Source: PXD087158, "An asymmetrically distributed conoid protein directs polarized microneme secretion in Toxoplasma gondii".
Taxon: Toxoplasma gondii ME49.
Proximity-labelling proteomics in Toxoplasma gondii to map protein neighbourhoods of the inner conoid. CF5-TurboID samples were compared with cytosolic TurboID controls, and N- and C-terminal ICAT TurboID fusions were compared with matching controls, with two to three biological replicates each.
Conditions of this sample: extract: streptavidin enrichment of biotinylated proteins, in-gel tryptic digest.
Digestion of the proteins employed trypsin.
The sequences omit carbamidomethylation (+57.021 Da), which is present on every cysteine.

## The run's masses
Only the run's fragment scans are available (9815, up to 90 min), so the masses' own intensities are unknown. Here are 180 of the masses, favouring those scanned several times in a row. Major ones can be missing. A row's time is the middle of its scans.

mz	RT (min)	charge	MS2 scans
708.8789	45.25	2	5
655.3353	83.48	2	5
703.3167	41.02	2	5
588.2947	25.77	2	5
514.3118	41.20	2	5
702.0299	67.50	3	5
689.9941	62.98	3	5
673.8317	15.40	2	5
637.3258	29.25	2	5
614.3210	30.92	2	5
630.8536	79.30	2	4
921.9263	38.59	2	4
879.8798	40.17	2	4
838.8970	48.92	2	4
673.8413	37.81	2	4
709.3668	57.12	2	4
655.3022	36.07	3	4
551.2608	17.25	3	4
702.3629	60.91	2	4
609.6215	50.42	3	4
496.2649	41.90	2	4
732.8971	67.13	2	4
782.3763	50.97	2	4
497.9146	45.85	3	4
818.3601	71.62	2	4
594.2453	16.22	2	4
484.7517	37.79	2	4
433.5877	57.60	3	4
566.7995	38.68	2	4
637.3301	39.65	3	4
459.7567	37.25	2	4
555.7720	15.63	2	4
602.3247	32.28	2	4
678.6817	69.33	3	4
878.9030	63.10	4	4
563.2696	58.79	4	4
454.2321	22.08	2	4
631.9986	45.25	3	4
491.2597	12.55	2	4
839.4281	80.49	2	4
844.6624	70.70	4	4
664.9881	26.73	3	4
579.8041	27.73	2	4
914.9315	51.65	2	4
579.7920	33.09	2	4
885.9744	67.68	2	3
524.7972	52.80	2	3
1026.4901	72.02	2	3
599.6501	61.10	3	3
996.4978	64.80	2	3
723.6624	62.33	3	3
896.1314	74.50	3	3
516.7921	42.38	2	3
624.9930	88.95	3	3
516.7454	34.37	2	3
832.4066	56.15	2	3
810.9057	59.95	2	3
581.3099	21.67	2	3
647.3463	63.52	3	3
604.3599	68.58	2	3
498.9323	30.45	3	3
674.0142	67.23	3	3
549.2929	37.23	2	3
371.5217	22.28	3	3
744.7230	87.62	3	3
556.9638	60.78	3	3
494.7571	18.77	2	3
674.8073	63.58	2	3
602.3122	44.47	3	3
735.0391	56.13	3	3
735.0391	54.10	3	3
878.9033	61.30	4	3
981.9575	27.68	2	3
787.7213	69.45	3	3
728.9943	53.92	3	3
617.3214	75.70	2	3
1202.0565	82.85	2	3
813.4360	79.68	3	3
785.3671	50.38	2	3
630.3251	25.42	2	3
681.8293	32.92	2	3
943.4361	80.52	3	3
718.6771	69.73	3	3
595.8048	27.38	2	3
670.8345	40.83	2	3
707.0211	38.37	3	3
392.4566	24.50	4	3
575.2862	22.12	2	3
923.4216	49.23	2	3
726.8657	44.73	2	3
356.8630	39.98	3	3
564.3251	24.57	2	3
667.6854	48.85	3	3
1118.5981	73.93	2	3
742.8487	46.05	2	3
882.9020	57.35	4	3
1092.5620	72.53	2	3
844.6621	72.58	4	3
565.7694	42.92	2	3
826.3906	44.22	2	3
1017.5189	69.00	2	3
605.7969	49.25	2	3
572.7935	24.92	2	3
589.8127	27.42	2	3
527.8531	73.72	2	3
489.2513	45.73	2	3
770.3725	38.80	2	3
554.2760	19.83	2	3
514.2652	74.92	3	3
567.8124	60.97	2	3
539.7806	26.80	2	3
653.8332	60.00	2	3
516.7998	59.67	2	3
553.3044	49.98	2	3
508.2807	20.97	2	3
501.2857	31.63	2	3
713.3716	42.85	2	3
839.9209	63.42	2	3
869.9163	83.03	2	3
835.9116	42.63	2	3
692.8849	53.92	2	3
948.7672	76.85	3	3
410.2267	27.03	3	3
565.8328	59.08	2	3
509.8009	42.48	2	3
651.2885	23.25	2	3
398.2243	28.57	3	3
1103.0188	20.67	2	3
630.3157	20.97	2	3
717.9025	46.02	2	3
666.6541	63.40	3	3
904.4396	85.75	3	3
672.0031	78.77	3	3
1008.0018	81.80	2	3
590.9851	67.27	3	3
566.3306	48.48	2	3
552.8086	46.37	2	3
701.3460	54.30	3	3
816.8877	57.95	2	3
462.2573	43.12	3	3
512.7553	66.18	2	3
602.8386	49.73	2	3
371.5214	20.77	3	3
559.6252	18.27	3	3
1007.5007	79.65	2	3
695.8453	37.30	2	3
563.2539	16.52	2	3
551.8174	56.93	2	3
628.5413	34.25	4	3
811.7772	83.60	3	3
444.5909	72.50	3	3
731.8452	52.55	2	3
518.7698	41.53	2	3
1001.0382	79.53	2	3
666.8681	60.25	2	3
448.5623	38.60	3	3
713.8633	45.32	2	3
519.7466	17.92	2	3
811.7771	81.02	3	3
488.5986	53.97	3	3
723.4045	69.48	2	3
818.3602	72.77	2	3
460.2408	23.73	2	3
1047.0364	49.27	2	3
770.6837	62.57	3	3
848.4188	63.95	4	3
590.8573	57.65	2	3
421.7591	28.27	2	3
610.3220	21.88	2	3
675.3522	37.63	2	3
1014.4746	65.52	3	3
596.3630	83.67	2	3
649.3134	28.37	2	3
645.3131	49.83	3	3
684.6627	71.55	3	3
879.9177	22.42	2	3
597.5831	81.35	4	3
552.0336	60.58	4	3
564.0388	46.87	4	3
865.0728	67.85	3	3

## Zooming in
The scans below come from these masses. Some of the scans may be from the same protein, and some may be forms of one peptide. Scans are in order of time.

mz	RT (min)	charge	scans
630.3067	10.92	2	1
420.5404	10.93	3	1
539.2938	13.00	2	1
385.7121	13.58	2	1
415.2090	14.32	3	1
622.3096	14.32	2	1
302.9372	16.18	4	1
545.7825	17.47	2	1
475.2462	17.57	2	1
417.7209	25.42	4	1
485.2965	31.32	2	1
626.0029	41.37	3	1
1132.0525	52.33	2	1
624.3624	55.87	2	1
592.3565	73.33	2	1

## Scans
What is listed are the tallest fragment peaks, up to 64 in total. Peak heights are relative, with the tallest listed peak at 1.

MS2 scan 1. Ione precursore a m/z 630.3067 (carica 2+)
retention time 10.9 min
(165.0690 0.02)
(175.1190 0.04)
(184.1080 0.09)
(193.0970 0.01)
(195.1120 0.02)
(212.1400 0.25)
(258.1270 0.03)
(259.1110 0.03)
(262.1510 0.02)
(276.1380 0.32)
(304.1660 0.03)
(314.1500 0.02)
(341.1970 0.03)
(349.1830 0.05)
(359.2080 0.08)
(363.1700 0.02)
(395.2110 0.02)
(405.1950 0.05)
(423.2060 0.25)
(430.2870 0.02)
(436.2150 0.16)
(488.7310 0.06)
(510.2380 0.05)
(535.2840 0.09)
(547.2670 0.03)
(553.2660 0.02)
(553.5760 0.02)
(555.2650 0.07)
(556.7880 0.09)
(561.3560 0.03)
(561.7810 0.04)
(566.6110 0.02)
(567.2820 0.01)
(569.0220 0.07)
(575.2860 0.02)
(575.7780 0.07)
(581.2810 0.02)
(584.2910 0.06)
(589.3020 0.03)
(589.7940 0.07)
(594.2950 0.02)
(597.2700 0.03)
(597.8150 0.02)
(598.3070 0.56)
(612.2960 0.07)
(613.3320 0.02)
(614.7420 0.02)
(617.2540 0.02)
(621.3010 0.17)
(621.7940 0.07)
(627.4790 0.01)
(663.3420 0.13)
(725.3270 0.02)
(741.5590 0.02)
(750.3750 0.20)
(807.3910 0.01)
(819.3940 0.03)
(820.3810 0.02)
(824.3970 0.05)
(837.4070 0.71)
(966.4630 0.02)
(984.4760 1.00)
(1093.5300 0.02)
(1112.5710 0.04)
ID: M[Oxidation]KFSSQVSSSR (99%)
Fragment matches: 175.1190 -> y1 | 212.1400 -> b2-64 | 258.1270 -> b2-18 | 259.1110 -> b2-17 | 262.1510 -> y2 | 276.1380 -> b2 | 349.1830 -> y3 | 359.2080 -> b3-64 | 363.1700 -> b6(2+) | 395.2110 -> a3 | 405.1950 -> b3-18 | 423.2060 -> b3 | 436.2150 -> y4 | 510.2380 -> b4 | 535.2840 -> y5 | 556.7880 -> y10(2+) | 597.2700 -> b5 | 598.3070 -> precursor-64(2+) | 621.3010 -> precursor-18(2+) | 621.7940 -> precursor-17(2+) | 663.3420 -> y6 | 725.3270 -> b6 | 750.3750 -> y7 | 819.3940 -> y8-18 | 820.3810 -> y8-17 | 824.3970 -> b7 | 837.4070 -> y8 | 966.4630 -> y9-18 | 984.4760 -> y9 | 1112.5710 -> y10

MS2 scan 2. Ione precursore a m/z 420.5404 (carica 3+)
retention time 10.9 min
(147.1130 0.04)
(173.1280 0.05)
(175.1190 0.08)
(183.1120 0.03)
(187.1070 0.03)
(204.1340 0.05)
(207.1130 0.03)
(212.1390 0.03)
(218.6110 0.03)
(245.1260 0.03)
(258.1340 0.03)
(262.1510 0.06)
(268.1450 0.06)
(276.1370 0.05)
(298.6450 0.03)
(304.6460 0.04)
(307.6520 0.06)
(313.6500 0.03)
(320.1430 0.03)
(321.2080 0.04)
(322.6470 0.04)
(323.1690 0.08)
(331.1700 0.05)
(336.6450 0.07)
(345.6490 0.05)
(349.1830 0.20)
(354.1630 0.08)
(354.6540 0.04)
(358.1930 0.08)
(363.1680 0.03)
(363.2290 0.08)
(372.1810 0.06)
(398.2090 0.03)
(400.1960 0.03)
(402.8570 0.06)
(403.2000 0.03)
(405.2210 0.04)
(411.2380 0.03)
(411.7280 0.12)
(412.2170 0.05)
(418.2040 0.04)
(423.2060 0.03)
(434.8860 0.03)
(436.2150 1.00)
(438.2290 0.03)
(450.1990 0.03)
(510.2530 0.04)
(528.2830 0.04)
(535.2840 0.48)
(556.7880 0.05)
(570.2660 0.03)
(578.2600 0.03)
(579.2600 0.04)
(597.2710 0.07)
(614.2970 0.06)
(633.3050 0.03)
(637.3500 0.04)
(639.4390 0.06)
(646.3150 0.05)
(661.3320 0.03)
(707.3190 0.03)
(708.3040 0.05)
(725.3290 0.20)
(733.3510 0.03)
The same neutral mass as scan 1, at another charge and at about the same time. Shared peaks include scan 1's b6, b6(2+), y1, y2, y3, y4, y5 and y10(2+).
ID: M[Oxidation]KFSSQVSSSR (99%)
Fragment matches: 175.1190 -> y1 | 187.1070 -> int. VS | 212.1390 -> b2-64 | 218.6110 -> y4(2+) | 245.1260 -> y2-17 | 262.1510 -> y2 | 268.1450 -> y5(2+) | 276.1370 -> b2 | 323.1690 -> y6-18(2+) | 331.1700 -> y3-18 | 349.1830 -> y3 | 354.1630 -> b6-18(2+) | 354.6540 -> b6-17(2+) | 363.1680 -> b6(2+) | 418.2040 -> y4-18 | 423.2060 -> b3 | 436.2150 -> y4 | 450.1990 -> int. FSSQ | 535.2840 -> y5 | 556.7880 -> y10(2+) | 579.2600 -> b5-18 | 597.2710 -> b5 | 646.3150 -> y6-17 | 661.3320 -> b6-64 | 707.3190 -> b6-18 | 708.3040 -> b6-17 | 725.3290 -> b6 | 733.3510 -> y7-17

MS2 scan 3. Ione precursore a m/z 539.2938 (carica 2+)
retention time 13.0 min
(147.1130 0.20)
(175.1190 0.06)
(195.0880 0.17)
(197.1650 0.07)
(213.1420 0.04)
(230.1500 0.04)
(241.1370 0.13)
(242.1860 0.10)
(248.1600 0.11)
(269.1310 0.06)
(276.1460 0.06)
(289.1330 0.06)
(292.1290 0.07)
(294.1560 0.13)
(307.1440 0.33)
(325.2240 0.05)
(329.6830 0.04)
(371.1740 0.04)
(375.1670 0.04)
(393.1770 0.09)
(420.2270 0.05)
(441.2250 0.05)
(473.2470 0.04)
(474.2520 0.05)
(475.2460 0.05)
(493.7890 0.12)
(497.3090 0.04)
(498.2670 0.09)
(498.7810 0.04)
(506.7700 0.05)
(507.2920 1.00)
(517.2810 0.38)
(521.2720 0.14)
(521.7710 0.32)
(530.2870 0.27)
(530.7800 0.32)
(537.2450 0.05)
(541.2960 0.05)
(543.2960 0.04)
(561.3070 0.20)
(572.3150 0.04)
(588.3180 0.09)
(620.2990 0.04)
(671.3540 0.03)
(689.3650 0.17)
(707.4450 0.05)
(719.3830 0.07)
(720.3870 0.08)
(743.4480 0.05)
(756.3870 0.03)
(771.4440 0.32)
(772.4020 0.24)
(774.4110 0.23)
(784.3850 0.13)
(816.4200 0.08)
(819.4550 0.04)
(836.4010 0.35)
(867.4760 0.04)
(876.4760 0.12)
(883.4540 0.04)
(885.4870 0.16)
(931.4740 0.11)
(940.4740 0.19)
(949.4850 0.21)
ID: KIM[Oxidation]TAPLCK (99%)
Fragment matches: 147.1130 -> y1 | 242.1860 -> b2 | 289.1330 -> y2-18 | 307.1440 -> y2 | 325.2240 -> b3-64 | 329.6830 -> b6(2+) | 371.1740 -> int. PLC | 420.2270 -> y3 | 473.2470 -> b4-17 | 475.2460 -> y8(2+) | 497.3090 -> b5-64 | 507.2920 -> precursor-64(2+) | 517.2810 -> y4 | 530.2870 -> precursor-18(2+) | 530.7800 -> precursor-17(2+) | 543.2960 -> b5-18 | 561.3070 -> b5 | 588.3180 -> y5 | 671.3540 -> y6-18 | 689.3650 -> y6 | 707.4450 -> b7-64 | 743.4480 -> a7 | 771.4440 -> b7 | 772.4020 -> y7-64 | 836.4010 -> y7 | 867.4760 -> b8-64 | 885.4870 -> y8-64 | 931.4740 -> b8 | 949.4850 -> y8

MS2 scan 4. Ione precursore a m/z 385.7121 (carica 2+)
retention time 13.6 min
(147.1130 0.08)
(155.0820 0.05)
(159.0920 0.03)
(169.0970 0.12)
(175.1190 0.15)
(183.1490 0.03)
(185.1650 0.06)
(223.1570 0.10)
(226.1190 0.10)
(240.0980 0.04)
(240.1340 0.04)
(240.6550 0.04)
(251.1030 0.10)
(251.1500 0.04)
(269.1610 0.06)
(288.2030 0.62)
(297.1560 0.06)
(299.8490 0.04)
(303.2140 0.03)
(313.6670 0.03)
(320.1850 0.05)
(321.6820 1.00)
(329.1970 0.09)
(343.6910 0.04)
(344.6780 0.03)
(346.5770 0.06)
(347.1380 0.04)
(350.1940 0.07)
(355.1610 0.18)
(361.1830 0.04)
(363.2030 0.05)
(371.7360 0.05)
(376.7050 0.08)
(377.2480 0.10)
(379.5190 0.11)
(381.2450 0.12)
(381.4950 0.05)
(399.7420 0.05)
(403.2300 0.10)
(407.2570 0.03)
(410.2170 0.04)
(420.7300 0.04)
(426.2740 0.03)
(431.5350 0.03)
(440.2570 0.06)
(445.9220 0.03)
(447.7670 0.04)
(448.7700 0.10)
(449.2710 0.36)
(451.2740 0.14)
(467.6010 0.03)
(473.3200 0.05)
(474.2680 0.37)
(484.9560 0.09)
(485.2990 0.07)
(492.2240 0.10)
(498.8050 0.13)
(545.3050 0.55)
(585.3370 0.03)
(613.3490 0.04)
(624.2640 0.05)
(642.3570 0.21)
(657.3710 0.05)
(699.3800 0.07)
ID: AGPAADLR (99%)
Fragment matches: 155.0820 -> int. GP | 169.0970 -> int. PA | 175.1190 -> y1 | 226.1190 -> b3 | 240.1340 -> int. PAA | 269.1610 -> a4 | 288.2030 -> y2 | 297.1560 -> b4 | 321.6820 -> y6(2+) | 350.1940 -> y7(2+) | 355.1610 -> int. PAAD | 376.7050 -> precursor-18(2+) | 403.2300 -> y3 | 474.2680 -> y4 | 545.3050 -> y5 | 642.3570 -> y6 | 699.3800 -> y7

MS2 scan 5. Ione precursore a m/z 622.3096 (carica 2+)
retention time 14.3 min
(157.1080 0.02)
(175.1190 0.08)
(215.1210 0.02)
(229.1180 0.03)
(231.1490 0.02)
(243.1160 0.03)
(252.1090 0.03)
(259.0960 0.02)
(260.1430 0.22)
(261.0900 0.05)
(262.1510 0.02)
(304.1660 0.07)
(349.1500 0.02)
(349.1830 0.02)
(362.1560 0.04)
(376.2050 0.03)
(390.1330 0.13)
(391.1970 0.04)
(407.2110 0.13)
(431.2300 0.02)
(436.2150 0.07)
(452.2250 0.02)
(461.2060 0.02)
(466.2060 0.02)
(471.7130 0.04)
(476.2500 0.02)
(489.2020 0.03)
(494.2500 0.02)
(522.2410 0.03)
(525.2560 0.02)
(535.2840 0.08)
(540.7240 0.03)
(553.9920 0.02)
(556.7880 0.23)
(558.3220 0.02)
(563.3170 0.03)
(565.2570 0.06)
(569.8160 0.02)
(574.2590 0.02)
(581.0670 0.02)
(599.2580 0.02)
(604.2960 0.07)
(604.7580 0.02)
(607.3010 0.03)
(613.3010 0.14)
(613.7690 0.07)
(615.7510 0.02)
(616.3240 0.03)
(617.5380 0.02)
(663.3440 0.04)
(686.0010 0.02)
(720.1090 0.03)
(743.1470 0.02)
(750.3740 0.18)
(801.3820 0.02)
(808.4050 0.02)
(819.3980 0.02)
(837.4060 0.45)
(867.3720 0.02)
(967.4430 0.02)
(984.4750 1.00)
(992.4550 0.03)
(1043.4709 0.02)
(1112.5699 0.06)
Compared with scan 1, this peptide measures about 15.99 Da lighter. The peaks in common include scan 1's y4, y5, y6, y7, y8, y9, y10 and y10(2+). Moved by the same mass: scan 1's b2 to 260.1430, b3 to 407.2110, b7 to 808.4050.
ID: MKFSSQVSSSR (99%)
Fragment matches: 157.1080 -> y1-18 | 175.1190 -> y1 | 243.1160 -> b2-17 | 260.1430 -> b2 | 262.1510 -> y2 | 349.1830 -> y3 | 407.2110 -> b3 | 436.2150 -> y4 | 535.2840 -> y5 | 556.7880 -> y10(2+) | 613.3010 -> precursor-18(2+) | 663.3440 -> y6 | 750.3740 -> y7 | 808.4050 -> b7 | 819.3980 -> y8-18 | 837.4060 -> y8 | 967.4430 -> y9-17 | 984.4750 -> y9 | 1112.5699 -> y10

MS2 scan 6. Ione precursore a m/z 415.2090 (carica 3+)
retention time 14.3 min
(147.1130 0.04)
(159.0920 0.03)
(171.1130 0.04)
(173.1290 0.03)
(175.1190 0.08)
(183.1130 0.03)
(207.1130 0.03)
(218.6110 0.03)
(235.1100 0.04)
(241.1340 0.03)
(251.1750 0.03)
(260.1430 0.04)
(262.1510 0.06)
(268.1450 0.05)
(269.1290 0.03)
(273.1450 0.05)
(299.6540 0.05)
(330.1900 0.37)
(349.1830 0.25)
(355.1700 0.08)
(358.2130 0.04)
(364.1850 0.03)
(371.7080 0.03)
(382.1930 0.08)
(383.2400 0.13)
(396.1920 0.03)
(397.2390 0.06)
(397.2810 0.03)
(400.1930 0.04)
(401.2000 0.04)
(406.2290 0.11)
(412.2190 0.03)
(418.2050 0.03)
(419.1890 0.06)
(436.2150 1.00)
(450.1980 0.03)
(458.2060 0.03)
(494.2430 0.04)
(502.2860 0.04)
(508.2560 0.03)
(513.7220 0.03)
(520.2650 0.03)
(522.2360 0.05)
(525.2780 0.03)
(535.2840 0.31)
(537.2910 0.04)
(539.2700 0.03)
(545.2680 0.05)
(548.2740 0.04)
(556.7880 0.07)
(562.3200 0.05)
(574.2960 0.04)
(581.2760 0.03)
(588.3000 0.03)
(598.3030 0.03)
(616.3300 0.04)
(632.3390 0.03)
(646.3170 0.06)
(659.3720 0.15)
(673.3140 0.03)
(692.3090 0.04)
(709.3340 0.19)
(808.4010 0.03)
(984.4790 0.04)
Same neutral mass as scan 5, at another charge and at about the same time. The peaks in common include that scan's b7, y1, y2, y3, y4, y5, y9 and y10(2+).
ID: MKFSSQVSSSR (99%)
Fragment matches: 175.1190 -> y1 | 207.1130 -> int. FS-28 | 218.6110 -> y4(2+) | 235.1100 -> int. FS | 260.1430 -> b2 | 262.1510 -> y2 | 268.1450 -> y5(2+) | 349.1830 -> y3 | 355.1700 -> b6(2+) | 396.1920 -> b7-17(2+) | 418.2050 -> y4-18 | 419.1890 -> y4-17 | 436.2150 -> y4 | 450.1980 -> int. FSSQ | 494.2430 -> b4 | 535.2840 -> y5 | 548.2740 -> y10-17(2+) | 556.7880 -> y10(2+) | 581.2760 -> b5 | 646.3170 -> y6-17 | 692.3090 -> b6-17 | 709.3340 -> b6 | 808.4010 -> b7 | 984.4790 -> y9

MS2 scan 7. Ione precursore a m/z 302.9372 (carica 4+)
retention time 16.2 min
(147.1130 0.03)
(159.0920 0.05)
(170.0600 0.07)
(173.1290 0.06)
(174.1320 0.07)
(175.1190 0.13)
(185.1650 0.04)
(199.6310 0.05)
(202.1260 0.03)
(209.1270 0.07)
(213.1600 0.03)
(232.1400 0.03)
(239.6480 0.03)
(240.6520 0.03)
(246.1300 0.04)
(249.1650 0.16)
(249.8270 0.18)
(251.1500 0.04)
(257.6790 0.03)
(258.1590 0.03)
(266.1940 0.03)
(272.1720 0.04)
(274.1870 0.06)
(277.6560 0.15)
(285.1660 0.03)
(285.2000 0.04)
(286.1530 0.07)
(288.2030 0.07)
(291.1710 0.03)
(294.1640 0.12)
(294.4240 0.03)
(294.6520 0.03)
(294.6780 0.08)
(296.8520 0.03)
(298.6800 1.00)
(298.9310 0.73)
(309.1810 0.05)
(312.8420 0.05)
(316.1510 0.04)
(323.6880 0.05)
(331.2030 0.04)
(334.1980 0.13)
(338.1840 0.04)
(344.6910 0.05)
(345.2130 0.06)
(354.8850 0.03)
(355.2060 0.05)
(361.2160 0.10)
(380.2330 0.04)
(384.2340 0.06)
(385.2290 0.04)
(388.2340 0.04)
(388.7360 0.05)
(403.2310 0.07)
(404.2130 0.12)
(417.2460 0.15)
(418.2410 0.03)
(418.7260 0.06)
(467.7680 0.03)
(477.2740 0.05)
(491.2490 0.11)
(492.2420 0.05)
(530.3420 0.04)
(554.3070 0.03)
ID: KKWVIHIER (95%)
Fragment matches: 159.0920 -> imm W | 175.1190 -> y1 | 209.1270 -> y3(2+) | 277.6560 -> y4(2+) | 286.1530 -> y2-18 | 298.6800 -> precursor-17(4+) | 298.9310 -> precursor-17(4+) M+1 | 334.1980 -> y5(2+) | 388.2340 -> b6-17(2+) | 417.2460 -> y3 | 467.7680 -> y7-18(2+) | 554.3070 -> y4

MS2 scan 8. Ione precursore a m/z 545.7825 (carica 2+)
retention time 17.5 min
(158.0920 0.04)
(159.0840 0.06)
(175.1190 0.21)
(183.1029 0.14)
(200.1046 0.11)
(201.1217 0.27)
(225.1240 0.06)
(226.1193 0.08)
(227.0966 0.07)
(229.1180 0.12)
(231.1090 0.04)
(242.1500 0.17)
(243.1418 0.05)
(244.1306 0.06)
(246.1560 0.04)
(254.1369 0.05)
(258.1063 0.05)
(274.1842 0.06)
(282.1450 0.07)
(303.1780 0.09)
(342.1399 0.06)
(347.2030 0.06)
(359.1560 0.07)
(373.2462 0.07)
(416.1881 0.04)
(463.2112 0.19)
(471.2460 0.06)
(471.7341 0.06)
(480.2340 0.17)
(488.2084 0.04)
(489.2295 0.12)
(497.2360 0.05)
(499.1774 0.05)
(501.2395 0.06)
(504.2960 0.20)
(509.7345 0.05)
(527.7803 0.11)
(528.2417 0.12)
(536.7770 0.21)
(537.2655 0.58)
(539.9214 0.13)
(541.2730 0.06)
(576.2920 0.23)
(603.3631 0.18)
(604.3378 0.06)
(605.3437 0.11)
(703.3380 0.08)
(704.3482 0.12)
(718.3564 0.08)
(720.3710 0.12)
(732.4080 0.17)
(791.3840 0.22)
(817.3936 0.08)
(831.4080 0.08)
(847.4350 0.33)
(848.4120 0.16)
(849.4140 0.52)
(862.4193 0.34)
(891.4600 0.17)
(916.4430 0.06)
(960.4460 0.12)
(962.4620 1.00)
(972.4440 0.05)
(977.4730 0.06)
ID: KDDEVMVVR (99%)
Fragment matches: 158.0920 -> y1-17 | 175.1190 -> y1 | 226.1193 -> b2-18 | 244.1306 -> b2 | 274.1842 -> y2 | 359.1560 -> b3 | 504.2960 -> y4 | 536.7770 -> precursor-18(2+) | 537.2655 -> precursor-17(2+) | 603.3631 -> y5 | 732.4080 -> y6 | 847.4350 -> y7 | 916.4430 -> b8 | 962.4620 -> y8

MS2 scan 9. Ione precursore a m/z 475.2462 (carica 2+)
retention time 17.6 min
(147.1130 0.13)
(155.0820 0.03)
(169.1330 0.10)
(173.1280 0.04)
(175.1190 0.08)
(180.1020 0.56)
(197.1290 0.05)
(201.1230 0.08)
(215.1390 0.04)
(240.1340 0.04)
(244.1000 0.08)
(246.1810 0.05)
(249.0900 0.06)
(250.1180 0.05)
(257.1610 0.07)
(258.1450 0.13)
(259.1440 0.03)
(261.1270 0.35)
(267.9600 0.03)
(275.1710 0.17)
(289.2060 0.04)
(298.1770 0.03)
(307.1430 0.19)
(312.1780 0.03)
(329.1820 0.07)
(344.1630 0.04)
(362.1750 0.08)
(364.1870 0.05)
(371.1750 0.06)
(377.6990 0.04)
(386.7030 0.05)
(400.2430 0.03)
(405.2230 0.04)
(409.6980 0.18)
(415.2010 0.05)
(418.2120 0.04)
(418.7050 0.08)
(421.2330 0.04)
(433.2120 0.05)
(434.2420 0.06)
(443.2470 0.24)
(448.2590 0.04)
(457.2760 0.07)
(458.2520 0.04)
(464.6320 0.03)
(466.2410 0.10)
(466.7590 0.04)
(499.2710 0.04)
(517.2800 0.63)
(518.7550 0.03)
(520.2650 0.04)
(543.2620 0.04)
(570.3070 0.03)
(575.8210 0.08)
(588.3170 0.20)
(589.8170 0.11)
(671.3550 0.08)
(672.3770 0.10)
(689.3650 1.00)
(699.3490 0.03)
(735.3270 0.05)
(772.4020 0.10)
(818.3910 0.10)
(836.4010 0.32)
Against scan 3, the neutral mass is about 128.10 Da lighter. The peaks in common include scan 3's y1, y2, y4, y5, y6 and y7. Moved by the same mass: scan 3's b5 to 433.2120 (b4 here).
ID: IM[Oxidation]TAPLCK (99%)
Fragment matches: 147.1130 -> y1 | 197.1290 -> b2-64 | 249.0900 -> int. M[Oxidation]T | 259.1440 -> y4(2+) | 261.1270 -> b2 | 298.1770 -> b3-64 | 307.1430 -> y2 | 344.1630 -> b3-18 | 362.1750 -> b3 | 371.1750 -> int. PLC | 386.7030 -> y7-64(2+) | 409.6980 -> y7-18(2+) | 415.2010 -> b4-18 | 418.7050 -> y7(2+) | 433.2120 -> b4 | 443.2470 -> precursor-64(2+) | 466.2410 -> precursor-18(2+) | 499.2710 -> y4-18 | 517.2800 -> y4 | 588.3170 -> y5 | 671.3550 -> y6-18 | 689.3650 -> y6 | 772.4020 -> y7-64 | 818.3910 -> y7-18 | 836.4010 -> y7

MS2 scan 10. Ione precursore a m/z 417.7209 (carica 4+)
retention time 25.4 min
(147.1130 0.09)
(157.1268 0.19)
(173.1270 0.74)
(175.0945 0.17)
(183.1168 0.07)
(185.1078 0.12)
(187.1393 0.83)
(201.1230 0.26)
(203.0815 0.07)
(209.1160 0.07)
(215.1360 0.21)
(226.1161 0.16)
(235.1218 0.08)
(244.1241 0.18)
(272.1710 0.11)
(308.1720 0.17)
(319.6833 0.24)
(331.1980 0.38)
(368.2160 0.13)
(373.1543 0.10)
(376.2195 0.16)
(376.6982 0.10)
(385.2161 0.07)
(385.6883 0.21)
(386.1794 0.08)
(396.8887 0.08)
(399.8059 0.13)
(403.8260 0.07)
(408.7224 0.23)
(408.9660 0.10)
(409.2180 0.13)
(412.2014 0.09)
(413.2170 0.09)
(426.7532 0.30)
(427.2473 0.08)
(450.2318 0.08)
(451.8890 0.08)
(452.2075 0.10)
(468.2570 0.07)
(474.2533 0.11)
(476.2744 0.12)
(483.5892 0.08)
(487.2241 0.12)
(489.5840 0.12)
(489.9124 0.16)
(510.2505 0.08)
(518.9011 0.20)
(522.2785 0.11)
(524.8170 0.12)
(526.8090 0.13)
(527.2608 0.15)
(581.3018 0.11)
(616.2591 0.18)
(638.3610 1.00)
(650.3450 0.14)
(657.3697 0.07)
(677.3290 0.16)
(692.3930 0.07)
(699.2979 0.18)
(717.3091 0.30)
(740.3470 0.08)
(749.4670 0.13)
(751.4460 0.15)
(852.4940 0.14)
ID: DKAN[Deamidated]GETVTIGIHPSK (95%)
Fragment matches: 147.1130 -> y1 | 226.1161 -> b2-18 | 308.1720 -> int. GIH | 319.6833 -> y6(2+) | 331.1980 -> y3 | 413.2170 -> precursor-18(4+) | 426.7532 -> y8(2+) | 468.2570 -> y4 | 526.8090 -> y10(2+) | 616.2591 -> b6 | 638.3610 -> y6 | 699.2979 -> b7-18 | 717.3091 -> b7 | 751.4460 -> y7 | 852.4940 -> y8

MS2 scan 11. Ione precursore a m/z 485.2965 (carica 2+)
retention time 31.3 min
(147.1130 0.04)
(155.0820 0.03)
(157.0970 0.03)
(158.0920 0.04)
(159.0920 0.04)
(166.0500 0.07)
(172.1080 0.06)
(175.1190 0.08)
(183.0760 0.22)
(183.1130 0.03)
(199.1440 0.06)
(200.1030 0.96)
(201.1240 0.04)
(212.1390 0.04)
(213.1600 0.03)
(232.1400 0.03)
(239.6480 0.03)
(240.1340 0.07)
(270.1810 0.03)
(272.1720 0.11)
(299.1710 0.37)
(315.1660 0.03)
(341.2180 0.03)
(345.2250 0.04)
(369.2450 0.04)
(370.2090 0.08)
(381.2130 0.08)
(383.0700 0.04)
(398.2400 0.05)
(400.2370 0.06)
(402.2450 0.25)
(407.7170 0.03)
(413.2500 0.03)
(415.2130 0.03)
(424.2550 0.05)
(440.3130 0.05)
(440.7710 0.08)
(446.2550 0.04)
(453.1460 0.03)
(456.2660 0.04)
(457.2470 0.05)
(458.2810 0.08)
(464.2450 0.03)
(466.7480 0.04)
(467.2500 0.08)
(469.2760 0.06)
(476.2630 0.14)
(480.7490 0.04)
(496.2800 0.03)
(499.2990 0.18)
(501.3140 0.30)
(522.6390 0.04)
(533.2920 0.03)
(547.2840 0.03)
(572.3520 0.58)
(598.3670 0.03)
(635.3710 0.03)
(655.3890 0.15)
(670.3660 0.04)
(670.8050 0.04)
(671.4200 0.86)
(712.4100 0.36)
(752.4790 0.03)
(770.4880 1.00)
ID: AQVVAVGLGR (99%)
Fragment matches: 157.0970 -> int. VG | 158.0920 -> y1-17 | 172.1080 -> a2 | 175.1190 -> y1 | 183.0760 -> b2-17 | 199.1440 -> int. VV | 200.1030 -> b2 | 232.1400 -> y2 | 270.1810 -> int. VVA | 299.1710 -> b3 | 341.2180 -> int. AVGL | 345.2250 -> y3 | 381.2130 -> b4-17 | 398.2400 -> b4 | 402.2450 -> y4 | 469.2760 -> b5 | 501.3140 -> y5 | 572.3520 -> y6 | 671.4200 -> y7 | 770.4880 -> y8

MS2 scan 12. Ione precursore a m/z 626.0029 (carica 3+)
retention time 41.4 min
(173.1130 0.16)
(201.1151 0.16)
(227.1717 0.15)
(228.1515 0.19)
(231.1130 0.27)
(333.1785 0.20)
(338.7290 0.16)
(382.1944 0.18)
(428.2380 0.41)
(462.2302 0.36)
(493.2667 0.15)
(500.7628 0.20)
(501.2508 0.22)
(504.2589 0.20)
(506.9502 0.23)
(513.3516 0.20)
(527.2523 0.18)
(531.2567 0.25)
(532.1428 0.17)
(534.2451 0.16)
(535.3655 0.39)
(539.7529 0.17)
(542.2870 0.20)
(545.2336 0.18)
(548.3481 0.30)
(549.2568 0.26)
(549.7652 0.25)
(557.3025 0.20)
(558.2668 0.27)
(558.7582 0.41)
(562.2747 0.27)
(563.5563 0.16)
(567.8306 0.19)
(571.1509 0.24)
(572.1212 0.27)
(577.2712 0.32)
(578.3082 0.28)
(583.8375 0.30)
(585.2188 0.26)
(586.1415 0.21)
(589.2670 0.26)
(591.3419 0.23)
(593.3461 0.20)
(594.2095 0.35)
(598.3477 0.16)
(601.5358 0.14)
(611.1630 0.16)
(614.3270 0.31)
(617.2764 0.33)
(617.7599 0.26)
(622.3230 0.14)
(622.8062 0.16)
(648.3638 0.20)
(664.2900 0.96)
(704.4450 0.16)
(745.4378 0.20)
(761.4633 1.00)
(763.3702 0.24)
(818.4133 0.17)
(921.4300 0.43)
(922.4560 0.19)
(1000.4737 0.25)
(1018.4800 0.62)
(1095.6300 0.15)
ID: LILHNIGPPGTVSDEGTR (90%)
Fragment matches: 227.1717 -> b2 | 462.2302 -> y4 | 549.2568 -> y11-18(2+) | 549.7652 -> y11-17(2+) | 558.2668 -> y11(2+) | 598.3477 -> b12-17(2+) | 664.2900 -> y6 | 704.4450 -> b6 | 761.4633 -> b7 | 763.3702 -> y7 | 921.4300 -> y9 | 1000.4737 -> y10-18 | 1018.4800 -> y10 | 1095.6300 -> b11-18

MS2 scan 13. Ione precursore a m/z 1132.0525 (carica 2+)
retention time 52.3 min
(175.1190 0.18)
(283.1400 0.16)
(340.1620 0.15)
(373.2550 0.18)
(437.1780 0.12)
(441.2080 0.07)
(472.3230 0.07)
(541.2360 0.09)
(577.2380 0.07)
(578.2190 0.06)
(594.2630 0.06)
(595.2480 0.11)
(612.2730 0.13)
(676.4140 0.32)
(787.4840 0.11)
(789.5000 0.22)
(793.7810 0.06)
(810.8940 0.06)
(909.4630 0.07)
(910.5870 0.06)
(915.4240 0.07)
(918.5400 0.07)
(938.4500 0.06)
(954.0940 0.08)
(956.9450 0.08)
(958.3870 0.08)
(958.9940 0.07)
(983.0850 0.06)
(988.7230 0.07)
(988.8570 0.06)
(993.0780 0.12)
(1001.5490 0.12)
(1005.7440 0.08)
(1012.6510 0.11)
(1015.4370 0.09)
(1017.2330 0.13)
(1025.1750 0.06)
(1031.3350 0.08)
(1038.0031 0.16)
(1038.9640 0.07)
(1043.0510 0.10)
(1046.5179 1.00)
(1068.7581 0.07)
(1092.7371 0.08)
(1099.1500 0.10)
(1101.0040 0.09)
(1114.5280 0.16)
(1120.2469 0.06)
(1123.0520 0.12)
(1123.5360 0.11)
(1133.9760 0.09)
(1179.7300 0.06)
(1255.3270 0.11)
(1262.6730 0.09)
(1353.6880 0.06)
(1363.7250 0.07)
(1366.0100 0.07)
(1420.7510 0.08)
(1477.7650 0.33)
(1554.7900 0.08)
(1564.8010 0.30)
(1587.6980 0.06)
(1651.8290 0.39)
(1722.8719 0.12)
ID: GNPANSASSGGTETNEIGFVVVR (99%)
Fragment matches: 175.1190 -> y1 | 283.1400 -> int. NPA | 340.1620 -> b4 | 373.2550 -> y3 | 437.1780 -> b5-17 | 441.2080 -> int. PANSA | 472.3230 -> y4 | 541.2360 -> b6 | 594.2630 -> b7-18 | 595.2480 -> b7-17 | 612.2730 -> b7 | 676.4140 -> y6 | 789.5000 -> y7 | 918.5400 -> y8 | 1038.0031 -> y21-17(2+) | 1046.5179 -> y21(2+) | 1123.0520 -> precursor-18(2+) | 1123.5360 -> precursor-17(2+) | 1262.6730 -> y11 | 1363.7250 -> y12 | 1420.7510 -> y13 | 1477.7650 -> y14 | 1564.8010 -> y15 | 1587.6980 -> b17 | 1651.8290 -> y16 | 1722.8719 -> y17

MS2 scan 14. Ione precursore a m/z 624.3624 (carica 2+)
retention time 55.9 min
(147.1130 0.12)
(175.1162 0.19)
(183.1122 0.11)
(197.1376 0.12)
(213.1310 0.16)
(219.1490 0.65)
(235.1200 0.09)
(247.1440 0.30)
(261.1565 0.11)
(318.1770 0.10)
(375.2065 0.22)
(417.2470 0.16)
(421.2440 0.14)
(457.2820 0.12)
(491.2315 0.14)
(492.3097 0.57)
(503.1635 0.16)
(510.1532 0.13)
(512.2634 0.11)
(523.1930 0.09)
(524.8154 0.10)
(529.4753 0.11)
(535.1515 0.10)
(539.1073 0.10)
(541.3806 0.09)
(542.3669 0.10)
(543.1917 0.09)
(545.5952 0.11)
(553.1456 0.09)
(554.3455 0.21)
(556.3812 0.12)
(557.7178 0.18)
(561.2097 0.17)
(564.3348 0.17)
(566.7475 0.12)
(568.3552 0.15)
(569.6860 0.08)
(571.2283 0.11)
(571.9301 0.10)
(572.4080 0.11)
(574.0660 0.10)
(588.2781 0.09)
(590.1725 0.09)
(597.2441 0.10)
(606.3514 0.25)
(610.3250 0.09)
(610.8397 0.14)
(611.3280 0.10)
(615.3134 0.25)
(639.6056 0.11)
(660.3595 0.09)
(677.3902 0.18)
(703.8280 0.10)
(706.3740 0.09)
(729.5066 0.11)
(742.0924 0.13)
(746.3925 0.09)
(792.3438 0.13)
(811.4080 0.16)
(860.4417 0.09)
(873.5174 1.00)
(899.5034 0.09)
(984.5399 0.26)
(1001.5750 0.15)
ID: FVQPVLFVGNK (99%)
Fragment matches: 147.1130 -> y1 | 219.1490 -> a2 | 247.1440 -> b2 | 261.1565 -> y2 | 318.1770 -> y3 | 375.2065 -> b3 | 417.2470 -> y4 | 457.2820 -> int. PVLF | 677.3902 -> y6 | 873.5174 -> y8 | 984.5399 -> y9-17 | 1001.5750 -> y9

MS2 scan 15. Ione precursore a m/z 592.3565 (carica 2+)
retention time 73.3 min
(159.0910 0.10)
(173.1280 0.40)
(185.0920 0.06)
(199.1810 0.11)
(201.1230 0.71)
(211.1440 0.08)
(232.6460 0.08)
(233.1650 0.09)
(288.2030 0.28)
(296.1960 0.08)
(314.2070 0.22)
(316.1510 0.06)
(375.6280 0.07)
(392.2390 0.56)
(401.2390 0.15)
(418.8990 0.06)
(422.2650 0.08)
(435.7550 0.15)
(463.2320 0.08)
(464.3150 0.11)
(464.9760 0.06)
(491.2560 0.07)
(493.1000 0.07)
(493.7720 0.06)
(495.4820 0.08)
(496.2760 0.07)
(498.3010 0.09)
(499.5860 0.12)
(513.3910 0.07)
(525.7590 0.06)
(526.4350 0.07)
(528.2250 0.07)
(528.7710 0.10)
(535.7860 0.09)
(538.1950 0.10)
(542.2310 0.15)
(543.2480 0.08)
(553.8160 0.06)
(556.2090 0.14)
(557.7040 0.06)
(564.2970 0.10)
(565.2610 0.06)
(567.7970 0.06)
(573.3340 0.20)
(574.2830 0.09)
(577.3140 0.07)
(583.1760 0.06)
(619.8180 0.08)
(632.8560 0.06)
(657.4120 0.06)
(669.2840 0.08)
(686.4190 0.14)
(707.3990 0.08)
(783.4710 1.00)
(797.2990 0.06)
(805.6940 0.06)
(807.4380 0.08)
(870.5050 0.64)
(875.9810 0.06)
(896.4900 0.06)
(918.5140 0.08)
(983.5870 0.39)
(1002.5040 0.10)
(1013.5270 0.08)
ID: SLLSPLGLDLR (99%)
Fragment matches: 173.1280 -> a2 | 185.0920 -> int. SP | 201.1230 -> b2 | 211.1440 -> int. PL | 288.2030 -> y2 | 296.1960 -> b3-18 | 314.2070 -> b3 | 392.2390 -> y7(2+) | 401.2390 -> b4 | 435.7550 -> y8(2+) | 496.2760 -> int. PLGLD | 498.3010 -> y4-18 | 573.3340 -> y5 | 686.4190 -> y6 | 783.4710 -> y7 | 870.5050 -> y8 | 983.5870 -> y9

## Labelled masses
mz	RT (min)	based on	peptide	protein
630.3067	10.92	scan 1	M[Oxidation]KFSSQVSSSR	RPL26
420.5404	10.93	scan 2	M[Oxidation]KFSSQVSSSR	RPL26
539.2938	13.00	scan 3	KIM[Oxidation]TAPLCK	RPL26
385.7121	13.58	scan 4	AGPAADLR	Small nuclear ribonucleoprotein G (A0A125YU70)
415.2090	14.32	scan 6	MKFSSQVSSSR	RPL26
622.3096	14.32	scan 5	MKFSSQVSSSR	RPL26
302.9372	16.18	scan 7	KKWVIHIER	RPL26
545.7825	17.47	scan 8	KDDEVMVVR	RPL26
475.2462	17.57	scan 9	IM[Oxidation]TAPLCK	RPL26
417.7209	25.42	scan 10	DKAN[Deamidated]GETVTIGIHPSK	RPL26
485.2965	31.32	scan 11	AQVVAVGLGR	Chaperonin GroS protein (S8EZ13)
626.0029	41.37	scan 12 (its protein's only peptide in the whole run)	LILHNIGPPGTVSDEGTR	RTR1-type domain-containing protein (S8F3E3) (rests on one peptide)
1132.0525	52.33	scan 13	GNPANSASSGGTETNEIGFVVVR	Small nuclear ribonucleoprotein G (A0A125YU70)
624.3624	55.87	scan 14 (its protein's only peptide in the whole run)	FVQPVLFVGNK	NLI interacting factor family phosphatase (S8F348) (rests on one peptide)
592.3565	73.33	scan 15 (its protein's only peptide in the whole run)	SLLSPLGLDLR	Uncharacterized protein (S8EW80) (rests on one peptide)

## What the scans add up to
- Scans 1, 2, 3, 5, 6, 7, 8, 9 and 10: 6 peptides of Ribosomal protein RPL26 (RPL26, A0A125YI80). These scans cover residues 1-11, 28-36, 51-59, 75-83 and 87-102 of its 141 residues.
- Scans 4 and 13: 2 peptides of Small nuclear ribonucleoprotein G (TGME49_314790, A0A125YU70). These scans cover residues 8-15 and 55-77 of its 93 residues.